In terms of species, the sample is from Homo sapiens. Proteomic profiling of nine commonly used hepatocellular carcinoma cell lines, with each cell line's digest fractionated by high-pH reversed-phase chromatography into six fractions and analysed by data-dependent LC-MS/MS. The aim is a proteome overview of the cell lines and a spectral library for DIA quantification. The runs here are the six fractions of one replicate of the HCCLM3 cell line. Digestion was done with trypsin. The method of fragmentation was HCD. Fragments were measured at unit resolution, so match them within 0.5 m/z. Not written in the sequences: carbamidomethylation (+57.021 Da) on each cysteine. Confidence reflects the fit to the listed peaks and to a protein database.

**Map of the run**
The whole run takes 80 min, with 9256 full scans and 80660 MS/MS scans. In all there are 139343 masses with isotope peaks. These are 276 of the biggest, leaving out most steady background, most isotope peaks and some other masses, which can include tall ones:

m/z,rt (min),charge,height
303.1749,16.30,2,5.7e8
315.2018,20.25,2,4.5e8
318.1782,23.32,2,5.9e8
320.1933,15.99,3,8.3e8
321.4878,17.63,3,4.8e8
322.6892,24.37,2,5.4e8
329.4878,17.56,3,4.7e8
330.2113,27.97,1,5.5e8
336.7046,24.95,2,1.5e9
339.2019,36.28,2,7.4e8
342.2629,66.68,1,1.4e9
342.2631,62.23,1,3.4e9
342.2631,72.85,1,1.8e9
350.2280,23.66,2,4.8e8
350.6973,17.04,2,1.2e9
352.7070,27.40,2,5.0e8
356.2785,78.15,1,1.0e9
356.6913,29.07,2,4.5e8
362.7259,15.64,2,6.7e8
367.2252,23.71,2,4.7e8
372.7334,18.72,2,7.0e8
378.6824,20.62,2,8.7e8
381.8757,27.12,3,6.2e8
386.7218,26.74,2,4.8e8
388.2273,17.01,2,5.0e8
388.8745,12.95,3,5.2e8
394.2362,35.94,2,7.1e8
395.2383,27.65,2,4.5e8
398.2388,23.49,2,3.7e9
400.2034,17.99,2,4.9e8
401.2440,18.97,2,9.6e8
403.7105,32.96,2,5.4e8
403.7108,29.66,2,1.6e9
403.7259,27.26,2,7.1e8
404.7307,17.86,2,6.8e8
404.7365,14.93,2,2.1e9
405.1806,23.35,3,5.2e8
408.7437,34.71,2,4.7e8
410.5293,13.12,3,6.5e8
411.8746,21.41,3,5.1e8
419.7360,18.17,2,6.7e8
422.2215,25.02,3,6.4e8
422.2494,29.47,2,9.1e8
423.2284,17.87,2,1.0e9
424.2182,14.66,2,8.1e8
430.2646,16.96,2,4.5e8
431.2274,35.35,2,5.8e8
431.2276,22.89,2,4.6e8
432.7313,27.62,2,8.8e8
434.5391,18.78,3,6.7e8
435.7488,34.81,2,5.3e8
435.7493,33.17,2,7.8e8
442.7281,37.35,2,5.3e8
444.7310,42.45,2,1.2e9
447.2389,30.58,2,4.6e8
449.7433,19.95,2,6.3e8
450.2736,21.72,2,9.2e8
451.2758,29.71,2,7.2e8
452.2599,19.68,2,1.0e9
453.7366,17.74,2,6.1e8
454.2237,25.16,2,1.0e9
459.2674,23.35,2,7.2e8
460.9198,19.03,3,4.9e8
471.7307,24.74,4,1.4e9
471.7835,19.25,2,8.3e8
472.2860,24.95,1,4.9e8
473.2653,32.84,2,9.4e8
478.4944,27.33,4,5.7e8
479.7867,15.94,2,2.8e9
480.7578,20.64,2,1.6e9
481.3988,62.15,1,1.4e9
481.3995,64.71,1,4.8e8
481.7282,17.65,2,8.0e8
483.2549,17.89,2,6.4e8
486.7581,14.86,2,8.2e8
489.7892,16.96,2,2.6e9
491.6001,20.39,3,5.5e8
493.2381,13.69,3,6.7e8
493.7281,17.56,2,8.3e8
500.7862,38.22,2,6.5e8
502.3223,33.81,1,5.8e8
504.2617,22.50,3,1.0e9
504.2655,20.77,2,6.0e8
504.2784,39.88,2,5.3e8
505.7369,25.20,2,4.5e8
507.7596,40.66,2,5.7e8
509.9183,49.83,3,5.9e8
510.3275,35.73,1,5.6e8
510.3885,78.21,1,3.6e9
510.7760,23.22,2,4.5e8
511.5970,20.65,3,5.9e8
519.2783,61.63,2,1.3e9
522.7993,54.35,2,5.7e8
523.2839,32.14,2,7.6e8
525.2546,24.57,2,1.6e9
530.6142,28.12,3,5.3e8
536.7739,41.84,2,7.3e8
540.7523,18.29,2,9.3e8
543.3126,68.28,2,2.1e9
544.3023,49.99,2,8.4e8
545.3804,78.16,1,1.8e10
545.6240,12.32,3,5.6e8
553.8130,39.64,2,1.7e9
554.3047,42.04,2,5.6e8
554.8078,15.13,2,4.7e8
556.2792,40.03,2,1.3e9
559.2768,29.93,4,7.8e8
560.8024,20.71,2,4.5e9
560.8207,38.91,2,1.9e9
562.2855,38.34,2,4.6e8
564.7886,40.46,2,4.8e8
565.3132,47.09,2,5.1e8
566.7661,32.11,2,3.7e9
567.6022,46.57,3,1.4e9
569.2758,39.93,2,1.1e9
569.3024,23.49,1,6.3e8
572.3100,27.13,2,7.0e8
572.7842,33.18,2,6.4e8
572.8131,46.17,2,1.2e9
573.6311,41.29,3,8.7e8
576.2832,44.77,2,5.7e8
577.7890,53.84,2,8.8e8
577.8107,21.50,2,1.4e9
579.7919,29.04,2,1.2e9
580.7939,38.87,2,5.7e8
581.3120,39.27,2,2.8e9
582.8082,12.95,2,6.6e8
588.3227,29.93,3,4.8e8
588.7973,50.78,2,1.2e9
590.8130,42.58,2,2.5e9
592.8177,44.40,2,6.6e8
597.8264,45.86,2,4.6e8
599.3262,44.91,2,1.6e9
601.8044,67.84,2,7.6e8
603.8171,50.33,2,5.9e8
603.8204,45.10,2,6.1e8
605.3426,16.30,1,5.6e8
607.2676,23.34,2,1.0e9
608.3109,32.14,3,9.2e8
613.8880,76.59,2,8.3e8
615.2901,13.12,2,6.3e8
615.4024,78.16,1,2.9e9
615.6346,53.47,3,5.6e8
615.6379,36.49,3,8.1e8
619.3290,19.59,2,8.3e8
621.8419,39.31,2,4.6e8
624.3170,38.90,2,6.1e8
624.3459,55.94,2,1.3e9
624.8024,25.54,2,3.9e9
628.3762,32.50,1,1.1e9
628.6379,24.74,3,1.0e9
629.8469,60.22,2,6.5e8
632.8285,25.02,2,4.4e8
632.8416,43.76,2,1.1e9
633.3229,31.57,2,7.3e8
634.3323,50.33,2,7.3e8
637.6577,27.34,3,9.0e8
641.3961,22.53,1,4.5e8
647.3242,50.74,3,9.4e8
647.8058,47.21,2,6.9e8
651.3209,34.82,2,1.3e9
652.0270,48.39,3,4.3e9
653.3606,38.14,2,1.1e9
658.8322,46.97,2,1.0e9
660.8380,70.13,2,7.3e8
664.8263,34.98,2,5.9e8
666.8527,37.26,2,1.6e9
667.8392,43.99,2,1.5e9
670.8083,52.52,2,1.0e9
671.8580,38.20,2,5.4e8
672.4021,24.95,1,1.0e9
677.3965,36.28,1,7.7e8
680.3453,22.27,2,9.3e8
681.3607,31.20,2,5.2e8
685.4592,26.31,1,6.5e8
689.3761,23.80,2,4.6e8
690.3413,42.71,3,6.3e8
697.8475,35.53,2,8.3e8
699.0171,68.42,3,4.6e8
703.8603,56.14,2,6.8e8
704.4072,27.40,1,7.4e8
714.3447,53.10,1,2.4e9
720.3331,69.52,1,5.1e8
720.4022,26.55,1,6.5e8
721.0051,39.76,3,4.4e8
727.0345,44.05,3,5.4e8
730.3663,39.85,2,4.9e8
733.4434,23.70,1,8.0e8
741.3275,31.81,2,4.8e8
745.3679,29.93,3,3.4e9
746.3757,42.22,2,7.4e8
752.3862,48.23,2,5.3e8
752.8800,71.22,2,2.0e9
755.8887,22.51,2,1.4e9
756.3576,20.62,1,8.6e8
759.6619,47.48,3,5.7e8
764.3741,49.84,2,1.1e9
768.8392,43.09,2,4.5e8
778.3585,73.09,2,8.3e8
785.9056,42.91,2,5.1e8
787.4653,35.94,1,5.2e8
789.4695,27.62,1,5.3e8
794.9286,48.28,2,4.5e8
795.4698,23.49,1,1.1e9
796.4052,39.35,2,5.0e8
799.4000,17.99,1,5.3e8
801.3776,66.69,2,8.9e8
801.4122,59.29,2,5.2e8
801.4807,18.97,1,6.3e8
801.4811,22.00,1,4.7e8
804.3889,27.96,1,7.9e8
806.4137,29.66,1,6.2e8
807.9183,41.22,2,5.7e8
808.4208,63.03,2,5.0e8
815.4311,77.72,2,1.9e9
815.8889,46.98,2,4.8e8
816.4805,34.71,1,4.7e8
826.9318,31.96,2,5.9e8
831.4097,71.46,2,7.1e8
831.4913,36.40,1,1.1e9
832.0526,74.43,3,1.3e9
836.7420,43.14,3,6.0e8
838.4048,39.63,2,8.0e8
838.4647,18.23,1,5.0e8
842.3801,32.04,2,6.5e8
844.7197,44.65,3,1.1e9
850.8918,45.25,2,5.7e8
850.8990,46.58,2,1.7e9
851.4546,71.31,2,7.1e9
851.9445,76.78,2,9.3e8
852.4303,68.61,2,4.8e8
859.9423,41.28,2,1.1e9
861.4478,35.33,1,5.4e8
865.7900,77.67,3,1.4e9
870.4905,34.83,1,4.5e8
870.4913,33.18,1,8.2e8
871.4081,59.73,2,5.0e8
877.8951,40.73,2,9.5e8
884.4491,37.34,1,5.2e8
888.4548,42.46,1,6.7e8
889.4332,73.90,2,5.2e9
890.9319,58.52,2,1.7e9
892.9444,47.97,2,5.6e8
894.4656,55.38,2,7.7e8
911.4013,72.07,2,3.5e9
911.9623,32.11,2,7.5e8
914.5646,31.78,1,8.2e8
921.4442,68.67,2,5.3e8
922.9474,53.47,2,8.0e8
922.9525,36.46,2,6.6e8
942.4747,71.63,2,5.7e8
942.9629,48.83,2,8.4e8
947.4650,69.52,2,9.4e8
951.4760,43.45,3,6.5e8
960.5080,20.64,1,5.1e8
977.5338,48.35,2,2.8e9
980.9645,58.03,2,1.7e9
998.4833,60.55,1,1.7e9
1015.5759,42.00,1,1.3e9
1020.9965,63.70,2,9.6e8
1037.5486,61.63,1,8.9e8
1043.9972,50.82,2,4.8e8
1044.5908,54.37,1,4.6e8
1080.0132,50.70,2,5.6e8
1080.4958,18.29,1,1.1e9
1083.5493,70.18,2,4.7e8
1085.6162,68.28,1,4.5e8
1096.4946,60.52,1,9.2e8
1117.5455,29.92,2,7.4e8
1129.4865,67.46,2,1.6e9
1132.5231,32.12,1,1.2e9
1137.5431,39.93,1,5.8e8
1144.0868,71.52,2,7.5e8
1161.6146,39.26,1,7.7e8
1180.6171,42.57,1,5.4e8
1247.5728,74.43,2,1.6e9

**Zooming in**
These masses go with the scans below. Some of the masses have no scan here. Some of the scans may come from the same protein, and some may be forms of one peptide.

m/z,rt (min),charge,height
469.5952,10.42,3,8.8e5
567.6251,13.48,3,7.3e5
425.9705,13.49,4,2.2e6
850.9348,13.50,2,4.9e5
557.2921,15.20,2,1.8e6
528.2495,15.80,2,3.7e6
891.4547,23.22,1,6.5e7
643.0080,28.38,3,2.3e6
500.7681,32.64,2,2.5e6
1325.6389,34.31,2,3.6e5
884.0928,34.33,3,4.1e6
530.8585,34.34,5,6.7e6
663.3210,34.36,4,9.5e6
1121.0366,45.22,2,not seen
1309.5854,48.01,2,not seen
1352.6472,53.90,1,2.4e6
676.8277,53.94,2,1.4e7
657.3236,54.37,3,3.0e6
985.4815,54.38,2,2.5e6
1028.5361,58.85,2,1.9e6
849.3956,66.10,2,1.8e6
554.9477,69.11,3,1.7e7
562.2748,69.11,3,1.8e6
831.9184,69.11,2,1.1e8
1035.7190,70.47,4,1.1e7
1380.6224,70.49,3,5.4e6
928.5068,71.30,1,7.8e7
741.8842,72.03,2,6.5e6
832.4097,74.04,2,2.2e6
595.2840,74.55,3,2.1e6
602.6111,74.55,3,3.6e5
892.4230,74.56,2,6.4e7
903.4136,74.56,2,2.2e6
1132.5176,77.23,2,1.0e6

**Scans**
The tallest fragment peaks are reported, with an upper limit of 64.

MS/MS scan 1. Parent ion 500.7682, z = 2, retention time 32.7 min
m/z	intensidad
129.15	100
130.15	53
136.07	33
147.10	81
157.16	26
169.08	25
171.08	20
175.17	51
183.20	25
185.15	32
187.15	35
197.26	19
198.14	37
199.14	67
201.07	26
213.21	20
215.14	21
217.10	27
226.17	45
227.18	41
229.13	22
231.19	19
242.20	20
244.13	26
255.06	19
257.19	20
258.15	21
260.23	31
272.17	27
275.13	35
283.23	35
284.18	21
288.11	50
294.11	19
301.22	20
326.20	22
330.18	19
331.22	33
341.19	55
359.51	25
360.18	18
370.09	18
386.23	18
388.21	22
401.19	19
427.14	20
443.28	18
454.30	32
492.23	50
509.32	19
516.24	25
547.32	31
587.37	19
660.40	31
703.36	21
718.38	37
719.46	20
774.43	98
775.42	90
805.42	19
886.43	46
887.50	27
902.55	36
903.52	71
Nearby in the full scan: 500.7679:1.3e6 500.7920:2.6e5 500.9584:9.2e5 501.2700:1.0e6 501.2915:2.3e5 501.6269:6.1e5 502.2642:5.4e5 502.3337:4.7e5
Fragment assignments: 129.15 (y(1)-H2O) | 775.42 (y(7)) | 147.10 (y(1)) | 903.52 (y(8)) | 341.19 (b(3)) | 226.17 (b(2)) | 198.14 (a(2)) | 331.22 (y(3)) | 454.30 (b(4)) | 260.23 (y(2)) | 660.40 (y(6)) | 547.32 (y(5)) | 388.21 (y(7)++) | 242.20 (y(2)-H2O) | 443.28 (y(4)-NH3 or y(8)-H2O++)
Candidate: PQDLSEALK, confident, 99%

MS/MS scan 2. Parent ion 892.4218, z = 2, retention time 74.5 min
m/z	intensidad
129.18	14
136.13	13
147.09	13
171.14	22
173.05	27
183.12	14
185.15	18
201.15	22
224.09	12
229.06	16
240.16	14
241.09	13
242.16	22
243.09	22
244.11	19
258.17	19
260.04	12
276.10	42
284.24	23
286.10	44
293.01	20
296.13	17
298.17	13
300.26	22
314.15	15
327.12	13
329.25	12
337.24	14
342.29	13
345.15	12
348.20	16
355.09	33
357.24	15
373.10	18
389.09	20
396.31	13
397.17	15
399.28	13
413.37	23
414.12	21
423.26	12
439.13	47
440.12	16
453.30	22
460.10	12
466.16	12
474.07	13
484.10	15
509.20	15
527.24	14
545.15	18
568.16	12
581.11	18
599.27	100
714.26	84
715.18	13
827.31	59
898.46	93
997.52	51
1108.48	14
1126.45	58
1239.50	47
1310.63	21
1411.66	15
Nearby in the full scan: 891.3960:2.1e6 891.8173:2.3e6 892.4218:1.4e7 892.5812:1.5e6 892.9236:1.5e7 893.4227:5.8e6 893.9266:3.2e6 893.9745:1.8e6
Fragment assignments: 599.27 (y(4)) | 898.46 (y(7)) | 714.26 (y(5)) | 827.31 (y(6)) | 1126.45 (y(9)) | 997.52 (y(8)) | 439.13 (y(3)) | 1239.50 (y(10)) | 286.10 (b(3)) | 276.10 (y(2)) | 355.09 (b(4)-H2O) | 173.05 (b(2)) | 1310.63 (y(11)) | 258.17 (a(3) or y(2)-H2O) | 373.10 (b(4)) | 545.15 (b(6)) | 440.12 (y(3) 13C) | 1411.66 (y(12)) | 1108.48 (y(9)-H2O) | 527.24 (b(6)-H2O) | 129.18 (y(1)-H2O) | 147.09 (y(1)) | 136.13 (imm(Y)) | 474.07 (b(5)) | 715.18 (y(5) 13C) | 345.15 (a(4))
Candidate: GDLSTALEVAIDCYEK, confident, 99%

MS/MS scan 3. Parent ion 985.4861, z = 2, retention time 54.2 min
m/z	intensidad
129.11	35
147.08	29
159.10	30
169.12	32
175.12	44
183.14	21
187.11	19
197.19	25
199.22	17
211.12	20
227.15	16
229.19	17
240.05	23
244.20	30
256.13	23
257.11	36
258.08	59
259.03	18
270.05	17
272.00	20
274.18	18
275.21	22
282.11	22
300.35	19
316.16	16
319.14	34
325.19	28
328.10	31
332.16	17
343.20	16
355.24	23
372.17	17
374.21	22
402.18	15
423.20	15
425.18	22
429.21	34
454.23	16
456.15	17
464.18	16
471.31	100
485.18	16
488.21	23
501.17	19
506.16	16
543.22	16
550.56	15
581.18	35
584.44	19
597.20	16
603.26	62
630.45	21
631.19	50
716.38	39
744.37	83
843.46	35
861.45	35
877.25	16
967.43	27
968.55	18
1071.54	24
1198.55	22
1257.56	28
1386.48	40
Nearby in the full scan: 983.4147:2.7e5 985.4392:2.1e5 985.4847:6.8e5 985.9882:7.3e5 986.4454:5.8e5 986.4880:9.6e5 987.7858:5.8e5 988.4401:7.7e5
Fragment assignments: 471.31 (y(4)) | 744.37 (b(6)) | 603.26 (a(5)) | 631.19 (b(5)) | 1386.48 (b(12)) | 257.11 (y(2)-H2O) | 843.46 (b(7)) | 129.11 (y(1)-H2O) | 147.08 (y(1)) | 1257.56 (b(11)) | 1071.54 (b(9)) | 374.21 (y(3)) | 275.21 (y(2)) | 584.44 (y(5)) | 454.23 (y(4)-NH3) | 423.20 (b(3))
Candidate: FCDAHLVLDGEEIPVQK, confident, 99%

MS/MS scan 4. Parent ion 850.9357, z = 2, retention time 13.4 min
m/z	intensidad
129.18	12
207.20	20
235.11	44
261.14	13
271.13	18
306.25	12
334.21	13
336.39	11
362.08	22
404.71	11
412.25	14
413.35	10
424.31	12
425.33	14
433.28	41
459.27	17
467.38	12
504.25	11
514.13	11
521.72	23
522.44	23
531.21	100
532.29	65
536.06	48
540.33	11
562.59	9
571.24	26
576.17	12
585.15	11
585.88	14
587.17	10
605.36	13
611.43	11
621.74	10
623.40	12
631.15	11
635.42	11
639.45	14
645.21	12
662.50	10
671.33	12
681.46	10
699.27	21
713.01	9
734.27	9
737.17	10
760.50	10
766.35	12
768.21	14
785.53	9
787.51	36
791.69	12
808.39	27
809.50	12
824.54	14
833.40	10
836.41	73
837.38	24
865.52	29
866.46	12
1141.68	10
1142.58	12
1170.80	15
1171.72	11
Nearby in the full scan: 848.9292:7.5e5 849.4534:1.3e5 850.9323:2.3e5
Fragment assignments: 531.21 (b(4)) | 836.41 (b(7)) | 536.06 (b(9)++) | 433.28 (y(5)) | 865.52 (y(9)) | 808.39 (a(7)) | 837.38 (b(7) 13C) | 362.08 (y(4)) | 699.27 (b(6)) | 271.13 (b(2)-NH3) | 261.14 (y(3)) | 866.46 (y(9) 13C) | 129.18 (y(1)-H2O) | 671.33 (a(6)) | 514.13 (b(4)-NH3) | 785.53 (y(15)++)
Candidate: MRQDPAHPHVVATGGK, confident, 99%

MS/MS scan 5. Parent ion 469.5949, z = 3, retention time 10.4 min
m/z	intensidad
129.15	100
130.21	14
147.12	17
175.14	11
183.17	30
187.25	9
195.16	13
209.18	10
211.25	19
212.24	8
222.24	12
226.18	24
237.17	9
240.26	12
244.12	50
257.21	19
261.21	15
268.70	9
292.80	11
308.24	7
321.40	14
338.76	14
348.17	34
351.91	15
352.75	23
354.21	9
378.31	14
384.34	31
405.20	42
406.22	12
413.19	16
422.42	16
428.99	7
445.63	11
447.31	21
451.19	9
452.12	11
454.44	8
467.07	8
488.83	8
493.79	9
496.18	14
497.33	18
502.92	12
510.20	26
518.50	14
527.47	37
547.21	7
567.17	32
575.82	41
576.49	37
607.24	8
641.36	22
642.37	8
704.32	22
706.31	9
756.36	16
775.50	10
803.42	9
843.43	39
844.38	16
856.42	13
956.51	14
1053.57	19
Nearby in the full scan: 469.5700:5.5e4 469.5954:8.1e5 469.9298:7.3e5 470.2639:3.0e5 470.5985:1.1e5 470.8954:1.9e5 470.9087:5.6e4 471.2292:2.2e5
Fragment assignments: 129.15 (y(1)-H2O or b(2)++) | 575.82 (y(9)++) | 384.34 (y(9)+++) | 510.20 (b(8)++ or y(8)-H2O++) | 257.21 (b(2)) | 147.12 (y(1)) | 195.16 (y(3)++)
Candidate: QKLEMM(+15.99)IKELK, possible, 55%; else QKLEM(+15.99)MIKELK, unlikely, 30%

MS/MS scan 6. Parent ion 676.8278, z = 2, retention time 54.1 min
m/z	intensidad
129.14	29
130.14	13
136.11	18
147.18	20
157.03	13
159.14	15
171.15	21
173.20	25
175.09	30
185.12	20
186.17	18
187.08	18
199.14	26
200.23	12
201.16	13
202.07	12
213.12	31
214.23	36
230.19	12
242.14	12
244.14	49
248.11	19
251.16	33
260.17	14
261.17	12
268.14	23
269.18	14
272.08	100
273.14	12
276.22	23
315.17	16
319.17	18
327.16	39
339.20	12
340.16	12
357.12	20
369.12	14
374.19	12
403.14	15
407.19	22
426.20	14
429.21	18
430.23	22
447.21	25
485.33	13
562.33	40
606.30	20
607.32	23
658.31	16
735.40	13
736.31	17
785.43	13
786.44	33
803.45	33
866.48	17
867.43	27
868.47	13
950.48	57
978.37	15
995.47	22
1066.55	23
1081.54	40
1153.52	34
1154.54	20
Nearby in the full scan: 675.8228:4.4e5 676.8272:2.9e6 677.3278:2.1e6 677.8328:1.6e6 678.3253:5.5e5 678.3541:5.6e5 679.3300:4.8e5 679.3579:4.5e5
Fragment assignments: 272.08 (b(3)) | 950.48 (y(8)) | 244.14 (a(3)) | 1081.54 (y(9)) | 562.33 (y(5)) | 786.44 (y(7)-NH3) | 803.45 (y(7)) | 129.14 (y(1)-H2O) | 173.20 (b(2)) | 447.21 (y(4)) | 430.23 (y(4)-NH3) | 147.18 (y(1)) | 248.11 (y(2)) | 429.21 (y(4)-H2O) | 319.17 (y(3)) | 658.31 (y(6)-NH3) | 403.14 (b(4)) | 785.43 (y(7)-H2O) | 230.19 (y(2)-H2O)
Candidate: DGVMFQIDQATK, confident, 99%

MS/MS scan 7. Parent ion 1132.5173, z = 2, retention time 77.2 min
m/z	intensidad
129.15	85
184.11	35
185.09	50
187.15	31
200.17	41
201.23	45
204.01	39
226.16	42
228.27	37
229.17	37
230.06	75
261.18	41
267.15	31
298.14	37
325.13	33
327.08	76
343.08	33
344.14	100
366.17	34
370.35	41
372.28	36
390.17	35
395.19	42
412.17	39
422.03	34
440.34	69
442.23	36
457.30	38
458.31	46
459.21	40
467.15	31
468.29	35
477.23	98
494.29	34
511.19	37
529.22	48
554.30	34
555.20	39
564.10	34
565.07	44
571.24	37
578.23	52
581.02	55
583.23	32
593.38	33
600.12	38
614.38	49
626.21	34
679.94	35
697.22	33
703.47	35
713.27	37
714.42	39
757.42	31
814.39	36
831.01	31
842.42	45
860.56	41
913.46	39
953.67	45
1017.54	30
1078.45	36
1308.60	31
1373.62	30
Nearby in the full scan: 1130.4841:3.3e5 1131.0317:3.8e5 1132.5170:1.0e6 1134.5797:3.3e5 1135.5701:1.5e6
Fragment assignments: 344.14 (b(3)) | 477.23 (y(4)) | 129.15 (y(1)-H2O) | 327.08 (b(3)-NH3) | 230.06 (b(2)) | 578.23 (y(5)) | 261.18 (y(2)) | 714.42 (b(7)) | 555.20 (b(5)-NH3) | 457.30 (b(4)) | 390.17 (y(3)) | 626.21 (b(6)-NH3) | 1308.60 (y(11)) | 1017.54 (y(18)++)
Candidate: NN(+0.98)NIDAAIENIENM(+15.99)LTSENK, possible, 40%; else N(+0.98)NNIDAAIENIENM(+15.99)LTSENK, unlikely, 25%; else NNN(+0.98)IDAAIENIENM(+15.99)LTSENK, unlikely, 20%

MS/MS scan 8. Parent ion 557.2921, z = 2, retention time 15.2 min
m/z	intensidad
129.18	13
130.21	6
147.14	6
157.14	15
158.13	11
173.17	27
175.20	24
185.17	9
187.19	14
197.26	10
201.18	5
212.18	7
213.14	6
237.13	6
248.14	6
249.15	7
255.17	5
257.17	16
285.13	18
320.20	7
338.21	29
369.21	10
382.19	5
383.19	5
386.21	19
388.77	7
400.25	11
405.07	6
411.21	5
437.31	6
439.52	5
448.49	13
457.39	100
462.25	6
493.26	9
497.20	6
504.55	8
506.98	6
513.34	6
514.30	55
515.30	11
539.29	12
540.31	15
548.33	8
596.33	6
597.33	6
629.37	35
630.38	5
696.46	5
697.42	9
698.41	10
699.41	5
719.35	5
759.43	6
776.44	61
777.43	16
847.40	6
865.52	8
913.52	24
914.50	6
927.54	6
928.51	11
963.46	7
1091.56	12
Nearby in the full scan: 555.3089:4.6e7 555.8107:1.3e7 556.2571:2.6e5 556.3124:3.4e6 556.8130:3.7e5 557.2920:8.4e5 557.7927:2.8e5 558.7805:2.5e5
Fragment assignments: 457.39 (y(7)++) | 776.44 (y(6)) | 514.30 (y(4)) | 629.37 (y(5)) | 338.21 (b(3)) | 173.17 (a(2)) | 913.52 (y(7)) | 175.20 (y(1)) | 386.21 (y(3)) | 777.43 (y(6) 13C) | 157.14 (y(1)-H2O) | 448.49 (y(7)-H2O++) | 515.30 (y(4) 13C) | 369.21 (y(3)-NH3) | 548.33 (prec-H2O++) | 320.20 (b(3)-H2O) | 388.77 (y(6)++) | 914.50 (y(7) 13C) | 759.43 (y(6)-NH3) | 506.98 (y(8)++) | 201.18 (b(2)) | 630.38 (y(5) 13C)
Candidate: TVHFDKPNR, confident, 99%

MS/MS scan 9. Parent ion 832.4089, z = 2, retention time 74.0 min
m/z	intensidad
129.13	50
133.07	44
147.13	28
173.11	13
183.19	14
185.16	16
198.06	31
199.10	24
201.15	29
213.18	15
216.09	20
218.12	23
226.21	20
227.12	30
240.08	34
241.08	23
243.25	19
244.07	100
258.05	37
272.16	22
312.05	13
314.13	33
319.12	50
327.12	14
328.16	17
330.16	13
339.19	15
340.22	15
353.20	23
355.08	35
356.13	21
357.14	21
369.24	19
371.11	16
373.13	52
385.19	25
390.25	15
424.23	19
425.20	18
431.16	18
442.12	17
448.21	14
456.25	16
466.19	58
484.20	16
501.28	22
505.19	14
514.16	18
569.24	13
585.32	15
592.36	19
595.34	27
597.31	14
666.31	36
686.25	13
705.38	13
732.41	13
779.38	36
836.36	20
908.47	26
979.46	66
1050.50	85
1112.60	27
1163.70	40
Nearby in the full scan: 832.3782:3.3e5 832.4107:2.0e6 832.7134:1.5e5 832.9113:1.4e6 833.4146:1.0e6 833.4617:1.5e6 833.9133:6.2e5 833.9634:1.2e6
Fragment assignments: 244.07 (b(2)) | 1050.50 (y(10)) | 979.46 (y(9)) | 466.19 (y(4)) | 373.13 (b(3)) | 129.13 (y(1)-H2O) | 319.12 (y(3)) | 1163.70 (y(11)) | 779.38 (y(7)) | 666.31 (y(6)) | 355.08 (b(3)-H2O) | 227.12 (b(2)-NH3) | 147.13 (y(1)) | 595.34 (y(5)) | 908.47 (y(8)) | 218.12 (y(2)) | 501.28 (b(4)) | 216.09 (a(2)) | 484.20 (b(4)-NH3) | 390.25 (y(7)++) | 448.21 (y(4)-H2O) | 597.31 (b(5)-NH3)
Candidate: N(+0.98)QEQLAAELAEFTAK, possible, 55%; else NQ(+0.98)EQLAAELAEFTAK, possible, 45%

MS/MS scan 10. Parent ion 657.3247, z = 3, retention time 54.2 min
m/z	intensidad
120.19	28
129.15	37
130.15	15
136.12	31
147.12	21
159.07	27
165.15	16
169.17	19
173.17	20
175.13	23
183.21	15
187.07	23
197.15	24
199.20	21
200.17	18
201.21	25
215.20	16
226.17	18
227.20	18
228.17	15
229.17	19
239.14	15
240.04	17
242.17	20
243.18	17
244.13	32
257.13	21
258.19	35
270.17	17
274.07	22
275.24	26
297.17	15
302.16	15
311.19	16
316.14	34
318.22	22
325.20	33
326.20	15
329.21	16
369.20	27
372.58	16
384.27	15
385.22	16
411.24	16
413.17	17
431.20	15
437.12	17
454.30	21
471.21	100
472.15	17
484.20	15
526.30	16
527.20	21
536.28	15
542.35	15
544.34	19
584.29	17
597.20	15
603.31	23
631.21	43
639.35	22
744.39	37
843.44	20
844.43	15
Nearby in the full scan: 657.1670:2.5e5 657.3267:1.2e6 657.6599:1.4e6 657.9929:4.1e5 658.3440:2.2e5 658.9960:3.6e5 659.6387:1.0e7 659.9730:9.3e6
The same neutral mass as scan 3, at another charge and at about the same time. Recurring here: that scan's b(5), b(6), b(7), y(1), y(2), y(4) and y(5).
Fragment assignments: 471.21 (y(4)) | 631.21 (b(5)) | 744.39 (b(6)) | 129.15 (y(1)-H2O) | 258.19 (y(2)-NH3) | 316.14 (b(5)++) | 120.19 (imm(F)) | 275.24 (y(2)) | 147.12 (y(1)) | 257.13 (y(2)-H2O) | 454.30 (y(4)-NH3) | 843.44 (b(7)) | 472.15 (y(4) 13C) | 584.29 (y(5)) | 536.28 (b(9)++)
Candidate: FCDAHLVLDGEEIPVQK, confident, 99%

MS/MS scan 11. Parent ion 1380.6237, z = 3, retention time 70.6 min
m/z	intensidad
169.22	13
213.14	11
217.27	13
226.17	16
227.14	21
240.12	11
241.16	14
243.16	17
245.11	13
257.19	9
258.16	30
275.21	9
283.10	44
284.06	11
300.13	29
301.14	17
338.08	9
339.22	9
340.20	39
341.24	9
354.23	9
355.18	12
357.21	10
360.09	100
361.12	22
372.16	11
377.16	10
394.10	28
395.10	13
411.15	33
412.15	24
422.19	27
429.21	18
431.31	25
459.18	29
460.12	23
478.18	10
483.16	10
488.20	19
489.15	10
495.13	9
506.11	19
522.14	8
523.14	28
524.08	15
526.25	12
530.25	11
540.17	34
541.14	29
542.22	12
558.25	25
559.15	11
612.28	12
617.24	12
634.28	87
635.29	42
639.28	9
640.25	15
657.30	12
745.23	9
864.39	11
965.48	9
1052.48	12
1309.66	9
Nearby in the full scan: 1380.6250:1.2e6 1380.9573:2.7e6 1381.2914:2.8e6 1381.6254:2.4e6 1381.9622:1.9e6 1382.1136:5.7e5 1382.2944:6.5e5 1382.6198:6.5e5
Fragment assignments: 634.28 (y(5)) | 283.10 (b(3)-H2O) | 635.29 (y(5) 13C) | 540.17 (b(5)-H2O) | 411.15 (b(4)-H2O) | 258.16 (y(2)-NH3) | 422.19 (y(3)) | 558.25 (b(5)) | 429.21 (b(4)) | 640.25 (b(6)-NH3) | 1052.48 (y(9)) | 657.30 (b(6)) | 559.15 (b(5) 13C) | 530.25 (a(5)) | 864.39 (y(7)) | 639.28 (b(6)-H2O) | 275.21 (y(2)) | 965.48 (y(8)) | 257.19 (y(2)-H2O)
Candidate: EGNQEVPFDVPELWYEDEKHSLNSSSASTTEPDFQK, probable, 90%

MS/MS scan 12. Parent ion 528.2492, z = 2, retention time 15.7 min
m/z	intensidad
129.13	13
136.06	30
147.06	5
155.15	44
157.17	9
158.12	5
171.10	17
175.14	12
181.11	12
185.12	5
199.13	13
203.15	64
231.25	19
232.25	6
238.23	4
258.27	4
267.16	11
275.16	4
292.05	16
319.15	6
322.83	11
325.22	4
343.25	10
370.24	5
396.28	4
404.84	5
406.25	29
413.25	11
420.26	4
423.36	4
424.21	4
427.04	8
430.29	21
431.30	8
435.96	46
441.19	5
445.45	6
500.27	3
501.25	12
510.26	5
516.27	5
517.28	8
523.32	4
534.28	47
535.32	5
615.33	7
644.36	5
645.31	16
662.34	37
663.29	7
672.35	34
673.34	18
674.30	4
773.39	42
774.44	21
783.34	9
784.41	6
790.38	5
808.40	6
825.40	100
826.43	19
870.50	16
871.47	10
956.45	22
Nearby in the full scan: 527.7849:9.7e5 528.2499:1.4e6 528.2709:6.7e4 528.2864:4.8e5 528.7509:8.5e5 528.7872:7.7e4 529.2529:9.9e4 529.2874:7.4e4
Fragment assignments: 825.40 (y(7)) | 203.15 (a(2)) | 534.28 (y(5)) | 662.34 (y(6)) | 136.06 (imm(Y)) | 406.25 (y(4)) | 956.45 (y(8)) | 826.43 (y(7) 13C) | 231.25 (b(2)) | 645.31 (y(6)-NH3) | 175.14 (y(1)) | 413.25 (y(7)++) | 322.83 (y(6)-H2O++) | 157.17 (y(1)-H2O) | 517.28 (y(5)-NH3) | 663.29 (y(6) 13C) | 808.40 (y(7)-NH3) | 319.15 (y(3)) | 516.27 (y(5)-H2O) | 535.32 (y(5) 13C) | 644.36 (y(6)-H2O)
Candidate: VMYQQSSGR, confident, 99%

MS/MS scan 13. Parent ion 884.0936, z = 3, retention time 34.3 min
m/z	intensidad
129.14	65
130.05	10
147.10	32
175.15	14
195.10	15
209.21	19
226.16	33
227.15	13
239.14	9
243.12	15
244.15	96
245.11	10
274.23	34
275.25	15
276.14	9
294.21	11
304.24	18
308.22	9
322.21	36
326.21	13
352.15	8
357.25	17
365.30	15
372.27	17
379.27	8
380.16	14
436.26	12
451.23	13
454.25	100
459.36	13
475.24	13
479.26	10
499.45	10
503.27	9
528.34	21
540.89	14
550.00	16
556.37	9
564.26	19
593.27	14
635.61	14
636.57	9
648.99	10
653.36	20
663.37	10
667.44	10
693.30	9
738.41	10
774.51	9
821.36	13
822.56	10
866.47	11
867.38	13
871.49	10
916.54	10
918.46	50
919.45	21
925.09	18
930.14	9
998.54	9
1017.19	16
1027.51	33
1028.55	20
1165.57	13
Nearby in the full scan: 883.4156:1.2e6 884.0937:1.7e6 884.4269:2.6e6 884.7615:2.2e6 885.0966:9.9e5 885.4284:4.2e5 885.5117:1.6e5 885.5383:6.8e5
Fragment assignments: 454.25 (y(4)-NH3) | 244.15 (y(2)) | 129.14 (y(1)-H2O) | 322.21 (b(3)) | 226.16 (y(2)-H2O) | 147.10 (y(1)) | 564.26 (b(6)) | 304.24 (b(3)-H2O) | 372.27 (y(3)) | 1017.19 (b(18)++) | 436.26 (b(5)) | 294.21 (a(3)) | 663.37 (b(7)) | 503.27 (b(10)++) | 693.30 (y(11)++) | 379.27 (b(4))
Candidate: LAHGGQVNLDMEDHRDEDFVKPK, confident, 99%

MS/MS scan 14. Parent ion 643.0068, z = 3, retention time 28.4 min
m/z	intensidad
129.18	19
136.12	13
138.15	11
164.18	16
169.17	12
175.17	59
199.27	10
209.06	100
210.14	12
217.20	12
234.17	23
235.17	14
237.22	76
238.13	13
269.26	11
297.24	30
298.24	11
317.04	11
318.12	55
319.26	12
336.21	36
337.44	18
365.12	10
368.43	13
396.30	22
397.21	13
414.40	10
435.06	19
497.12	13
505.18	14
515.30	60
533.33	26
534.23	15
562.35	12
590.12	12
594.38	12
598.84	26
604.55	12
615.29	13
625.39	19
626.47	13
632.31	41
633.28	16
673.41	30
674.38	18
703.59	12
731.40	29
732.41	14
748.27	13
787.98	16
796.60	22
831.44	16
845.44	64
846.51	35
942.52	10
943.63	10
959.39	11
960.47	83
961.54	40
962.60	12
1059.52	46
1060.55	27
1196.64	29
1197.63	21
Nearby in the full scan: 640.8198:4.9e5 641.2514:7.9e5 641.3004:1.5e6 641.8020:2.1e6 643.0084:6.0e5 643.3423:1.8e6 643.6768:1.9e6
Fragment assignments: 209.06 (a(2)) | 960.47 (y(9)) | 237.22 (b(2)) | 845.44 (y(8)) | 175.17 (y(1)) | 318.12 (b(3)-H2O) | 1059.52 (y(10)) | 632.31 (b(6)) | 961.54 (y(9) 13C) | 336.21 (b(3)) | 846.51 (y(8) 13C) | 673.41 (y(6)) | 731.40 (b(7)) | 1196.64 (y(11)) | 1060.55 (y(10) 13C) | 598.84 (y(11)++) | 796.60 (y(15)++) | 1197.63 (y(11) 13C) | 633.28 (b(6) 13C) | 732.41 (b(7) 13C) | 615.29 (b(6)-NH3) | 217.20 (b(4)++) | 942.52 (y(9)-H2O)
Candidate: HVVPAQVHVN(+0.98)GDAALKDR, probable, 95%

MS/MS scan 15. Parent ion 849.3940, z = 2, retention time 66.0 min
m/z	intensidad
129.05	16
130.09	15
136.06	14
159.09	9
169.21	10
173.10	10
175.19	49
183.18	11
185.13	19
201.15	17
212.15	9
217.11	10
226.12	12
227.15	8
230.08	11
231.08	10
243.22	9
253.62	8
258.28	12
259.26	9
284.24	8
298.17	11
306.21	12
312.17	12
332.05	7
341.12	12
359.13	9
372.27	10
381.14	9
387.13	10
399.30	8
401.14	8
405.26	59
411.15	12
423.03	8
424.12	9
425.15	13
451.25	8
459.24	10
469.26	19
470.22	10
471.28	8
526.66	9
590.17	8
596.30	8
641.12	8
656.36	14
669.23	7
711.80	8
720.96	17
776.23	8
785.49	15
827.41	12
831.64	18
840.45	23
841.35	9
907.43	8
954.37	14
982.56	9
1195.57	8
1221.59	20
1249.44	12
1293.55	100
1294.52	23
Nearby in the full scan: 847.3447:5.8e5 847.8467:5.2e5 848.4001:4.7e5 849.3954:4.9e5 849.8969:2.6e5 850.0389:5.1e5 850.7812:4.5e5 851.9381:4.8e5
Fragment assignments: 1293.55 (b(12)) | 405.26 (y(3)) | 175.19 (y(1)) | 1294.52 (b(12) 13C) | 840.45 (prec-H2O++) | 720.96 (y(12)++) | 129.05 (b(2)) | 785.49 (y(13)++) | 656.36 (y(11)++) | 258.28 (b(3)) | 306.21 (y(2)) | 230.08 (a(3)) | 387.13 (b(4)) | 982.56 (b(9)) | 359.13 (a(4)) | 669.23 (b(6))
Candidate: GAEEMETVIPVDVMR with a sodium ion in place of a proton (+21.982 Da); the site is not settled, probable, 90%

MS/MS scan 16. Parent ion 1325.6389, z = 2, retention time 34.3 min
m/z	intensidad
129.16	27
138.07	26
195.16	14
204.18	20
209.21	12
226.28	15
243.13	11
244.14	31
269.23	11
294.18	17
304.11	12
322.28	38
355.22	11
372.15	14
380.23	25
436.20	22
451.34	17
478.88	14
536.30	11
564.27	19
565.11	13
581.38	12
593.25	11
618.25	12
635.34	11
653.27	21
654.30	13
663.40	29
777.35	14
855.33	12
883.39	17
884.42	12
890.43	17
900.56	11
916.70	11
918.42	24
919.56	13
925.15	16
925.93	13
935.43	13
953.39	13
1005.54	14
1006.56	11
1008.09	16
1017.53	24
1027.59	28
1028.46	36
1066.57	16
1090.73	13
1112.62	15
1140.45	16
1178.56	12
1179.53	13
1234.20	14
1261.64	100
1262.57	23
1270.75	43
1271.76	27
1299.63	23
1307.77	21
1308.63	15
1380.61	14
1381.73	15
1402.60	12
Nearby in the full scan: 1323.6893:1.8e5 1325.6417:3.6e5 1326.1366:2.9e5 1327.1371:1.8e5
The same neutral mass as scan 13, at another charge and at about the same time. Recurring here: that scan's b(3), b(5), b(6), b(7), y(2) and y(3).
Fragment assignments: 1270.75 (y(10)) | 322.28 (b(3)) | 244.14 (y(2)) | 663.40 (b(7)) | 1271.76 (y(10) 13C) | 129.16 (y(1)-H2O) | 436.20 (b(5)) | 564.27 (b(6)) | 890.43 (b(9)) | 294.18 (a(3)) | 1381.73 (b(13) 13C) | 777.35 (b(8)) | 1380.61 (b(13)) | 372.15 (y(3)) | 1005.54 (b(10)) | 618.25 (y(5)) | 304.11 (b(3)-H2O) | 536.30 (a(6)) | 635.34 (a(7)) | 355.22 (y(3)-NH3)
Candidate: LAHGGQVNLDMEDHRDEDFVKPK, confident, 99%

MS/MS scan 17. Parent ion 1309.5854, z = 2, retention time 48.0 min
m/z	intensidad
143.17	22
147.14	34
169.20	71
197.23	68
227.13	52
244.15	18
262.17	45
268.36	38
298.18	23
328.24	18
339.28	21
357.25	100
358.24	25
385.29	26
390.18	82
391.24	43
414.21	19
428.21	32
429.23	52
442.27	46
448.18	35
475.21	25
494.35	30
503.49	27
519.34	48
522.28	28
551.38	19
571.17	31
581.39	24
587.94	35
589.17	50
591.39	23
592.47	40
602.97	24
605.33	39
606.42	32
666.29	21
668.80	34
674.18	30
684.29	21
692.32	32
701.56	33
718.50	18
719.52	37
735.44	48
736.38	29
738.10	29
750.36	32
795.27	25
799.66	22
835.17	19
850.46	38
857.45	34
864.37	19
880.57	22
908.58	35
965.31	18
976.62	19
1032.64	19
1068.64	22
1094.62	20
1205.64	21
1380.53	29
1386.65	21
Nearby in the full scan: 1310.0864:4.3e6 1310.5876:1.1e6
Fragment assignments: 735.44 (y(7)) | 519.34 (y(5)) | 262.17 (y(2)) | 268.36 (b(3)) | 850.46 (y(8)) | 448.18 (y(4)) | 908.58 (b(9)) | 147.14 (y(1)) | 692.32 (b(7)) | 736.38 (y(7) 13C) | 1380.53 (y(12)) | 880.57 (a(9)) | 143.17 (a(2)) | 339.28 (a(4)) | 1094.62 (y(10)-H2O) | 1032.64 (y(18)++) | 244.15 (y(2)-H2O)
Candidate: GIPVMGHSEGICHMYVDSEASVDK, confident, 99%

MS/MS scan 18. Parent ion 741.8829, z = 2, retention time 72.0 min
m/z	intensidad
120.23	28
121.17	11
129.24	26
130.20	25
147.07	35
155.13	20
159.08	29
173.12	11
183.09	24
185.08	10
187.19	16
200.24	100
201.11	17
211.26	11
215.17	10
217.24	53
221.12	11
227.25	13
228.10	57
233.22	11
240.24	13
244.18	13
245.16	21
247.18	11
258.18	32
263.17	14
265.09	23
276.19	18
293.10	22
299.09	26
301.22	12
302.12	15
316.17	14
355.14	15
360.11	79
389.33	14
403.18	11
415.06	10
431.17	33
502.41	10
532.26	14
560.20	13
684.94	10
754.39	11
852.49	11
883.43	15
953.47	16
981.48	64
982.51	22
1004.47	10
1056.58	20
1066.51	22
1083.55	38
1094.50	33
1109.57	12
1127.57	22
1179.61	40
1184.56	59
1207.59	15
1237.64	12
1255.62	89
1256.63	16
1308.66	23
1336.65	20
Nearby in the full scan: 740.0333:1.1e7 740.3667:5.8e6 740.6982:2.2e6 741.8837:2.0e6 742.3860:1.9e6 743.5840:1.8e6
Fragment assignments: 200.24 (a(2)) | 1255.62 (y(11)) | 981.48 (b(9)) | 1184.56 (y(10)) | 228.10 (b(2)) | 1083.55 (y(9)) | 147.07 (y(1)) | 1094.50 (b(10)) | 299.09 (b(3)) | 1308.66 (a(12)) | 982.51 (y(8)) | 1066.51 (y(9)-NH3 or a(10)) | 1336.65 (b(12)) | 276.19 (y(2)) | 1256.63 (y(11) 13C) | 953.47 (a(9)) | 883.43 (y(7)) | 1207.59 (b(11)) | 389.33 (y(3)) | 1237.64 (y(11)-H2O) | 684.94 (y(12)++) | 502.41 (y(4))
Candidate: NLATTVTEEILEK and a sodium ion in place of a proton (+21.982 Da), position not fixed by the fragments, probable, 90%

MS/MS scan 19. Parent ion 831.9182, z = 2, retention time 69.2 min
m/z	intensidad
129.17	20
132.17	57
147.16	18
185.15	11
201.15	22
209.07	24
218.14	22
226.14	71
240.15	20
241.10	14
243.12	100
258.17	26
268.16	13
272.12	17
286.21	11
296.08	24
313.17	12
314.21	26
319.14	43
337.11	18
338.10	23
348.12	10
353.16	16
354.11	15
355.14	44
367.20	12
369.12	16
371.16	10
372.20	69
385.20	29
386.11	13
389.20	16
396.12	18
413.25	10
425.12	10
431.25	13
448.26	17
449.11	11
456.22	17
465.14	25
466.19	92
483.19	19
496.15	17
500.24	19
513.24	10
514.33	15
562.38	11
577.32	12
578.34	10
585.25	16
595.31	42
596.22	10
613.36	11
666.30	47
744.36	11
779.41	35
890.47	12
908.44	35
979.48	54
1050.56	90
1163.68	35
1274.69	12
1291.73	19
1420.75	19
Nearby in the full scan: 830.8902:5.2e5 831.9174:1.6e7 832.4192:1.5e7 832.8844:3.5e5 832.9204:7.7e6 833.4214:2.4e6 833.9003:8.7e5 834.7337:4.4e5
Fragment assignments: 243.12 (b(2)) | 466.19 (y(4)) | 1050.56 (y(10)) | 226.14 (b(2)-NH3) | 372.20 (b(3)) | 979.48 (y(9)) | 666.30 (y(6)) | 355.14 (b(3)-NH3) | 319.14 (y(3)) | 595.31 (y(5)) | 1163.68 (y(11)) | 779.41 (y(7)) | 908.44 (y(8)) | 201.15 (y(2)-NH3) | 218.14 (y(2)) | 129.17 (y(1)-H2O) | 500.24 (b(4)) | 1420.75 (y(13)) | 483.19 (b(4)-NH3) | 1291.73 (y(12)) | 147.16 (y(1)) | 448.26 (y(4)-H2O) | 585.25 (a(5)) | 1274.69 (y(12)-NH3) | 577.32 (y(5)-H2O) | 890.47 (y(8)-H2O) | 613.36 (b(5))
Candidate: NQEQLAAELAEFTAK, confident, 99%

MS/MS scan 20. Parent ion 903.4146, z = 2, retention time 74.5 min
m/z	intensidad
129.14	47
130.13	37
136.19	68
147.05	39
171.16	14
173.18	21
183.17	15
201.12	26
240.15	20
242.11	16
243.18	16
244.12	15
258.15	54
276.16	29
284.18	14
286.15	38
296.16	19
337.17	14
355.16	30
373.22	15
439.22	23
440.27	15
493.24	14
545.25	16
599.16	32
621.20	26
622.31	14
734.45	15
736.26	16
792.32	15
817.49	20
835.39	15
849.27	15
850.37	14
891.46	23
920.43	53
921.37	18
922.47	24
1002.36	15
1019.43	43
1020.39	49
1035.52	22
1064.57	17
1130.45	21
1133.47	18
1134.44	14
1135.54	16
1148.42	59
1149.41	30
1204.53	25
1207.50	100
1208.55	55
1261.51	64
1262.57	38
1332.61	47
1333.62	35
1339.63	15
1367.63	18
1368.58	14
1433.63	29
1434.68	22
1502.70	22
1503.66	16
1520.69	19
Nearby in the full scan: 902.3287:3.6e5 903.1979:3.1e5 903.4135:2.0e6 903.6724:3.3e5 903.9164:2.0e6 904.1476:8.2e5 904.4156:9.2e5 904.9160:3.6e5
Relative to scan 2, this peptide measures about 21.99 Da heavier. The peaks in common include that scan's b(2), b(3), b(4), b(6), y(1), y(2), y(3) and y(4). Moved by the same mass: that scan's y(5) to 736.26, y(6) to 849.27, y(7) to 920.43, y(8) to 1019.43, y(9) to 1148.42.
Fragment assignments: 1207.50 (b(12)) | 136.19 (imm(Y)) | 1261.51 (y(10)) | 1148.42 (y(9)) | 1208.55 (b(12) 13C) | 258.15 (a(3)) | 920.43 (y(7)) | 1332.61 (y(11)) | 129.14 (y(1)-H2O) | 1019.43 (y(8)) | 147.05 (y(1)) | 1262.57 (y(10) 13C) | 286.15 (b(3)) | 1333.62 (y(11) 13C) | 599.16 (y(4)) | 355.16 (b(4)-H2O) | 1149.41 (y(9) 13C) | 276.16 (y(2)) | 1433.63 (y(12)) | 439.22 (y(3)) | 1434.68 (y(12) 13C) | 1502.70 (y(13)-H2O or a(14)) | 1130.45 (y(9)-H2O) | 173.18 (b(2)) | 817.49 (y(14)++) | 1520.69 (y(13)) | 921.37 (y(7) 13C) | 1367.63 (b(13)) | 545.25 (b(6)) | 736.26 (y(5)) | 373.22 (b(4)) | 849.27 (y(6)) | 1339.63 (a(13)) | 1002.36 (y(8)-NH3) | 1368.58 (b(13) 13C)
Candidate: GDLSTALEVAIDCYEK and a sodium ion in place of a proton (+21.982 Da), position not fixed by the fragments, probable, 90%

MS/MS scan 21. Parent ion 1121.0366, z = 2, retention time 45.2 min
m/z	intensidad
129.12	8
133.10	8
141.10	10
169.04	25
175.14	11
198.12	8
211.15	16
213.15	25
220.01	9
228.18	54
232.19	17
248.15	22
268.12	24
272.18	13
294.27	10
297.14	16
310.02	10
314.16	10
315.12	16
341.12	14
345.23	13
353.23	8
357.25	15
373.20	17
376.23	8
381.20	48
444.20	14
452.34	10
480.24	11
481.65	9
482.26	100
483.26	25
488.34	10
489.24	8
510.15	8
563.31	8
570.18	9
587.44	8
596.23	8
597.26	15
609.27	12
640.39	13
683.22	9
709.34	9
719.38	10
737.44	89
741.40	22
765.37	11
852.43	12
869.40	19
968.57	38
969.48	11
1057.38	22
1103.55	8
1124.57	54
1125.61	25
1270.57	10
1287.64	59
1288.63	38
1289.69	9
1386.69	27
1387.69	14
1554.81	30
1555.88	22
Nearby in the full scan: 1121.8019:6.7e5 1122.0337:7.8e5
Fragment assignments: 482.26 (y(4)) | 1287.64 (y(12)) | 228.18 (b(2)) | 1124.57 (y(11)) | 968.57 (y(9)) | 1288.63 (y(12) 13C) | 1554.81 (y(15)) | 1386.69 (y(13)) | 483.26 (y(4) 13C) | 1125.61 (y(11) 13C) | 741.40 (y(7)) | 1555.88 (y(15) 13C) | 869.40 (y(8)) | 232.19 (y(2)) | 315.12 (b(3)) | 211.15 (b(2)-NH3) | 297.14 (b(3)-H2O) | 597.26 (y(5)) | 1387.69 (y(13) 13C) | 345.23 (y(3)) | 852.43 (y(8)-NH3) | 175.14 (y(1)) | 969.48 (y(9) 13C) | 1270.57 (y(12)-NH3)
Candidate: VQSCPDPAVYGVVQSGDHIGR, confident, 99%

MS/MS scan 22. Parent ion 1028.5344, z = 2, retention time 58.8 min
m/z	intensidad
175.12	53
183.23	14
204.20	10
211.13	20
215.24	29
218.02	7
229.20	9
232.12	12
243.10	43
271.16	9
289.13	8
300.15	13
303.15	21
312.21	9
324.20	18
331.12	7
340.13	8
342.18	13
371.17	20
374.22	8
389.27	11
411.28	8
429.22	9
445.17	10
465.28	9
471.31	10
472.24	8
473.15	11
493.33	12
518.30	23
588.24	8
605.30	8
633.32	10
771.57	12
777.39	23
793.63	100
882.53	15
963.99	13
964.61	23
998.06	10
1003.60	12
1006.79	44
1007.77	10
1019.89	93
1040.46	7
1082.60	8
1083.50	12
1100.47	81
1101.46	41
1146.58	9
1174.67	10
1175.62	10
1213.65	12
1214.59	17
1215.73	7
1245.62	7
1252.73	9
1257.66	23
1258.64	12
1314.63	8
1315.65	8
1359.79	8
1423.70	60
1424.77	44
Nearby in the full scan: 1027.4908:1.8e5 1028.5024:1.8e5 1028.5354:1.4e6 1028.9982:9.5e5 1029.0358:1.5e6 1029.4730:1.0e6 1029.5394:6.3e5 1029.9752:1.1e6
Fragment assignments: 793.63 (y(7)-H2O) | 1019.89 (prec-H2O++) | 175.12 (y(1)) | 243.10 (b(2)) | 215.24 (a(2)) | 324.20 (b(3)-H2O) | 882.53 (y(8)) | 342.18 (b(3)) | 963.99 (y(18)++) | 493.33 (b(4)) | 1174.67 (b(11)) | 271.16 (y(2)-NH3) | 1146.58 (a(11)) | 465.28 (a(4)) | 1252.73 (y(12)) | 1314.63 (a(13)) | 1245.62 (b(12))
Candidate: ELVEPLTPSGEAPNQALLR + a sodium ion in place of a proton (+21.982 Da) (site open), probable, 90%

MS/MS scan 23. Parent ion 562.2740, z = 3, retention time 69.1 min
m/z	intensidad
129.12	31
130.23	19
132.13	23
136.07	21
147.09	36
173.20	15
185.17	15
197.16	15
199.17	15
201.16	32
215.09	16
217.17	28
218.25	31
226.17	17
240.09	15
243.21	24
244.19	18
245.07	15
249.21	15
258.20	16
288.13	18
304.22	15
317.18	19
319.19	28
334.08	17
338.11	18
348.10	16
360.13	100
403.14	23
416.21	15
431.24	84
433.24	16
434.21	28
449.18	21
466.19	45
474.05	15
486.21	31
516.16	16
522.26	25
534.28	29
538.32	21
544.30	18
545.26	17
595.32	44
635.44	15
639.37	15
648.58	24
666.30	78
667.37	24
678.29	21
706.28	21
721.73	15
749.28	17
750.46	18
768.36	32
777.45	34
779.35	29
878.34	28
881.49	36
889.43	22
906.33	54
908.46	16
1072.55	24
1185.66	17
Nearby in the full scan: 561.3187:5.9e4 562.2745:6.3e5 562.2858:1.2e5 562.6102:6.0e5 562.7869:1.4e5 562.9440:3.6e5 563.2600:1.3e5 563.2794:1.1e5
Fragment assignments: no assignments
Candidate: no reliable match

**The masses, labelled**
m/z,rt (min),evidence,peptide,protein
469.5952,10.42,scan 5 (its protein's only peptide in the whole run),QKLEMM(+15.99)IKELK (site uncertain),SKIL (rests on one peptide)
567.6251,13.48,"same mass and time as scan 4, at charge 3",MRQDPAHPHVVATGGK,WDR74
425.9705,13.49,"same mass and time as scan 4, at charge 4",MRQDPAHPHVVATGGK,WDR74
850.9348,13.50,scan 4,MRQDPAHPHVVATGGK,WDR74
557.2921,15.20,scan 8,TVHFDKPNR,RELCH
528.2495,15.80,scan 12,VMYQQSSGR,EPDR1
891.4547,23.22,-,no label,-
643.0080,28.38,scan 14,HVVPAQVHVN(+0.98)GDAALKDR,TNS3
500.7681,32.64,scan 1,PQDLSEALK,HMOX1
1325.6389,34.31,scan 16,LAHGGQVNLDMEDHRDEDFVKPK,NSFL1C
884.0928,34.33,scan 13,LAHGGQVNLDMEDHRDEDFVKPK,NSFL1C
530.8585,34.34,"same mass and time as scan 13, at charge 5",LAHGGQVNLDMEDHRDEDFVKPK,NSFL1C
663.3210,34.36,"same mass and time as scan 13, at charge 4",LAHGGQVNLDMEDHRDEDFVKPK,NSFL1C
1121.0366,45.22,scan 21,VQSCPDPAVYGVVQSGDHIGR,UBE2O
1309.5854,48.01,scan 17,GIPVMGHSEGICHMYVDSEASVDK,ALDH18A1
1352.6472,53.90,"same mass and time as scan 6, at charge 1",DGVMFQIDQATK,EPDR1
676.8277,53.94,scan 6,DGVMFQIDQATK,EPDR1
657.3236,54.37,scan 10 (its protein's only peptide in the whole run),FCDAHLVLDGEEIPVQK,GAN (rests on one peptide)
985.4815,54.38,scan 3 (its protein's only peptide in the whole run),FCDAHLVLDGEEIPVQK,GAN (rests on one peptide)
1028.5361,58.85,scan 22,ELVEPLTPSGEAPNQALLR with a sodium ion in place of a proton (+21.982 Da) (unlocalised),EGFR
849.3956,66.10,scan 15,"GAEEMETVIPVDVMR and a sodium ion in place of a proton (+21.982 Da), position not fixed by the fragments",PARK7
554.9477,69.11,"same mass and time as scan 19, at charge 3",NQEQLAAELAEFTAK,RDX
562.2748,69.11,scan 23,no label,-
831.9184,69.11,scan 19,NQEQLAAELAEFTAK,RDX
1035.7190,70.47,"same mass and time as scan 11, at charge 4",EGNQEVPFDVPELWYEDEKHSLNSSSASTTEPDFQK,LRPPRC
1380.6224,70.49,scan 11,EGNQEVPFDVPELWYEDEKHSLNSSSASTTEPDFQK,LRPPRC
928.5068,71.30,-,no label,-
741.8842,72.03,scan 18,NLATTVTEEILEK with a sodium ion in place of a proton (+21.982 Da) (unlocalised),HNRNPR
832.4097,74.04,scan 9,N(+0.98)QEQLAAELAEFTAK (site uncertain),RDX
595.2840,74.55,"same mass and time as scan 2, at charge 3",GDLSTALEVAIDCYEK,LRPPRC
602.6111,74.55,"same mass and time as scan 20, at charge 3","GDLSTALEVAIDCYEK, carrying a sodium ion in place of a proton (+21.982 Da) at an undetermined site",LRPPRC
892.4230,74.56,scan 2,GDLSTALEVAIDCYEK,LRPPRC
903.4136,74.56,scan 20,GDLSTALEVAIDCYEK with a sodium ion in place of a proton (+21.982 Da) (unlocalised),LRPPRC
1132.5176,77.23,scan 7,NN(+0.98)NIDAAIENIENM(+15.99)LTSENK (site uncertain),LRPPRC

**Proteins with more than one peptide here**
- Scans 2, 7, 11 and 20: 3 peptides of Leucine-rich PPR motif-containing protein, mitochondrial (LRPPRC, P42704). These scans cover residues 836-851, 1002-1037 and 1190-1209 of its 1394 residues.
- Scans 6 and 12: 2 peptides of Mammalian ependymin-related protein 1 (EPDR1, Q9UM22). These scans cover residues 53-61 and 100-111 of its 224 residues.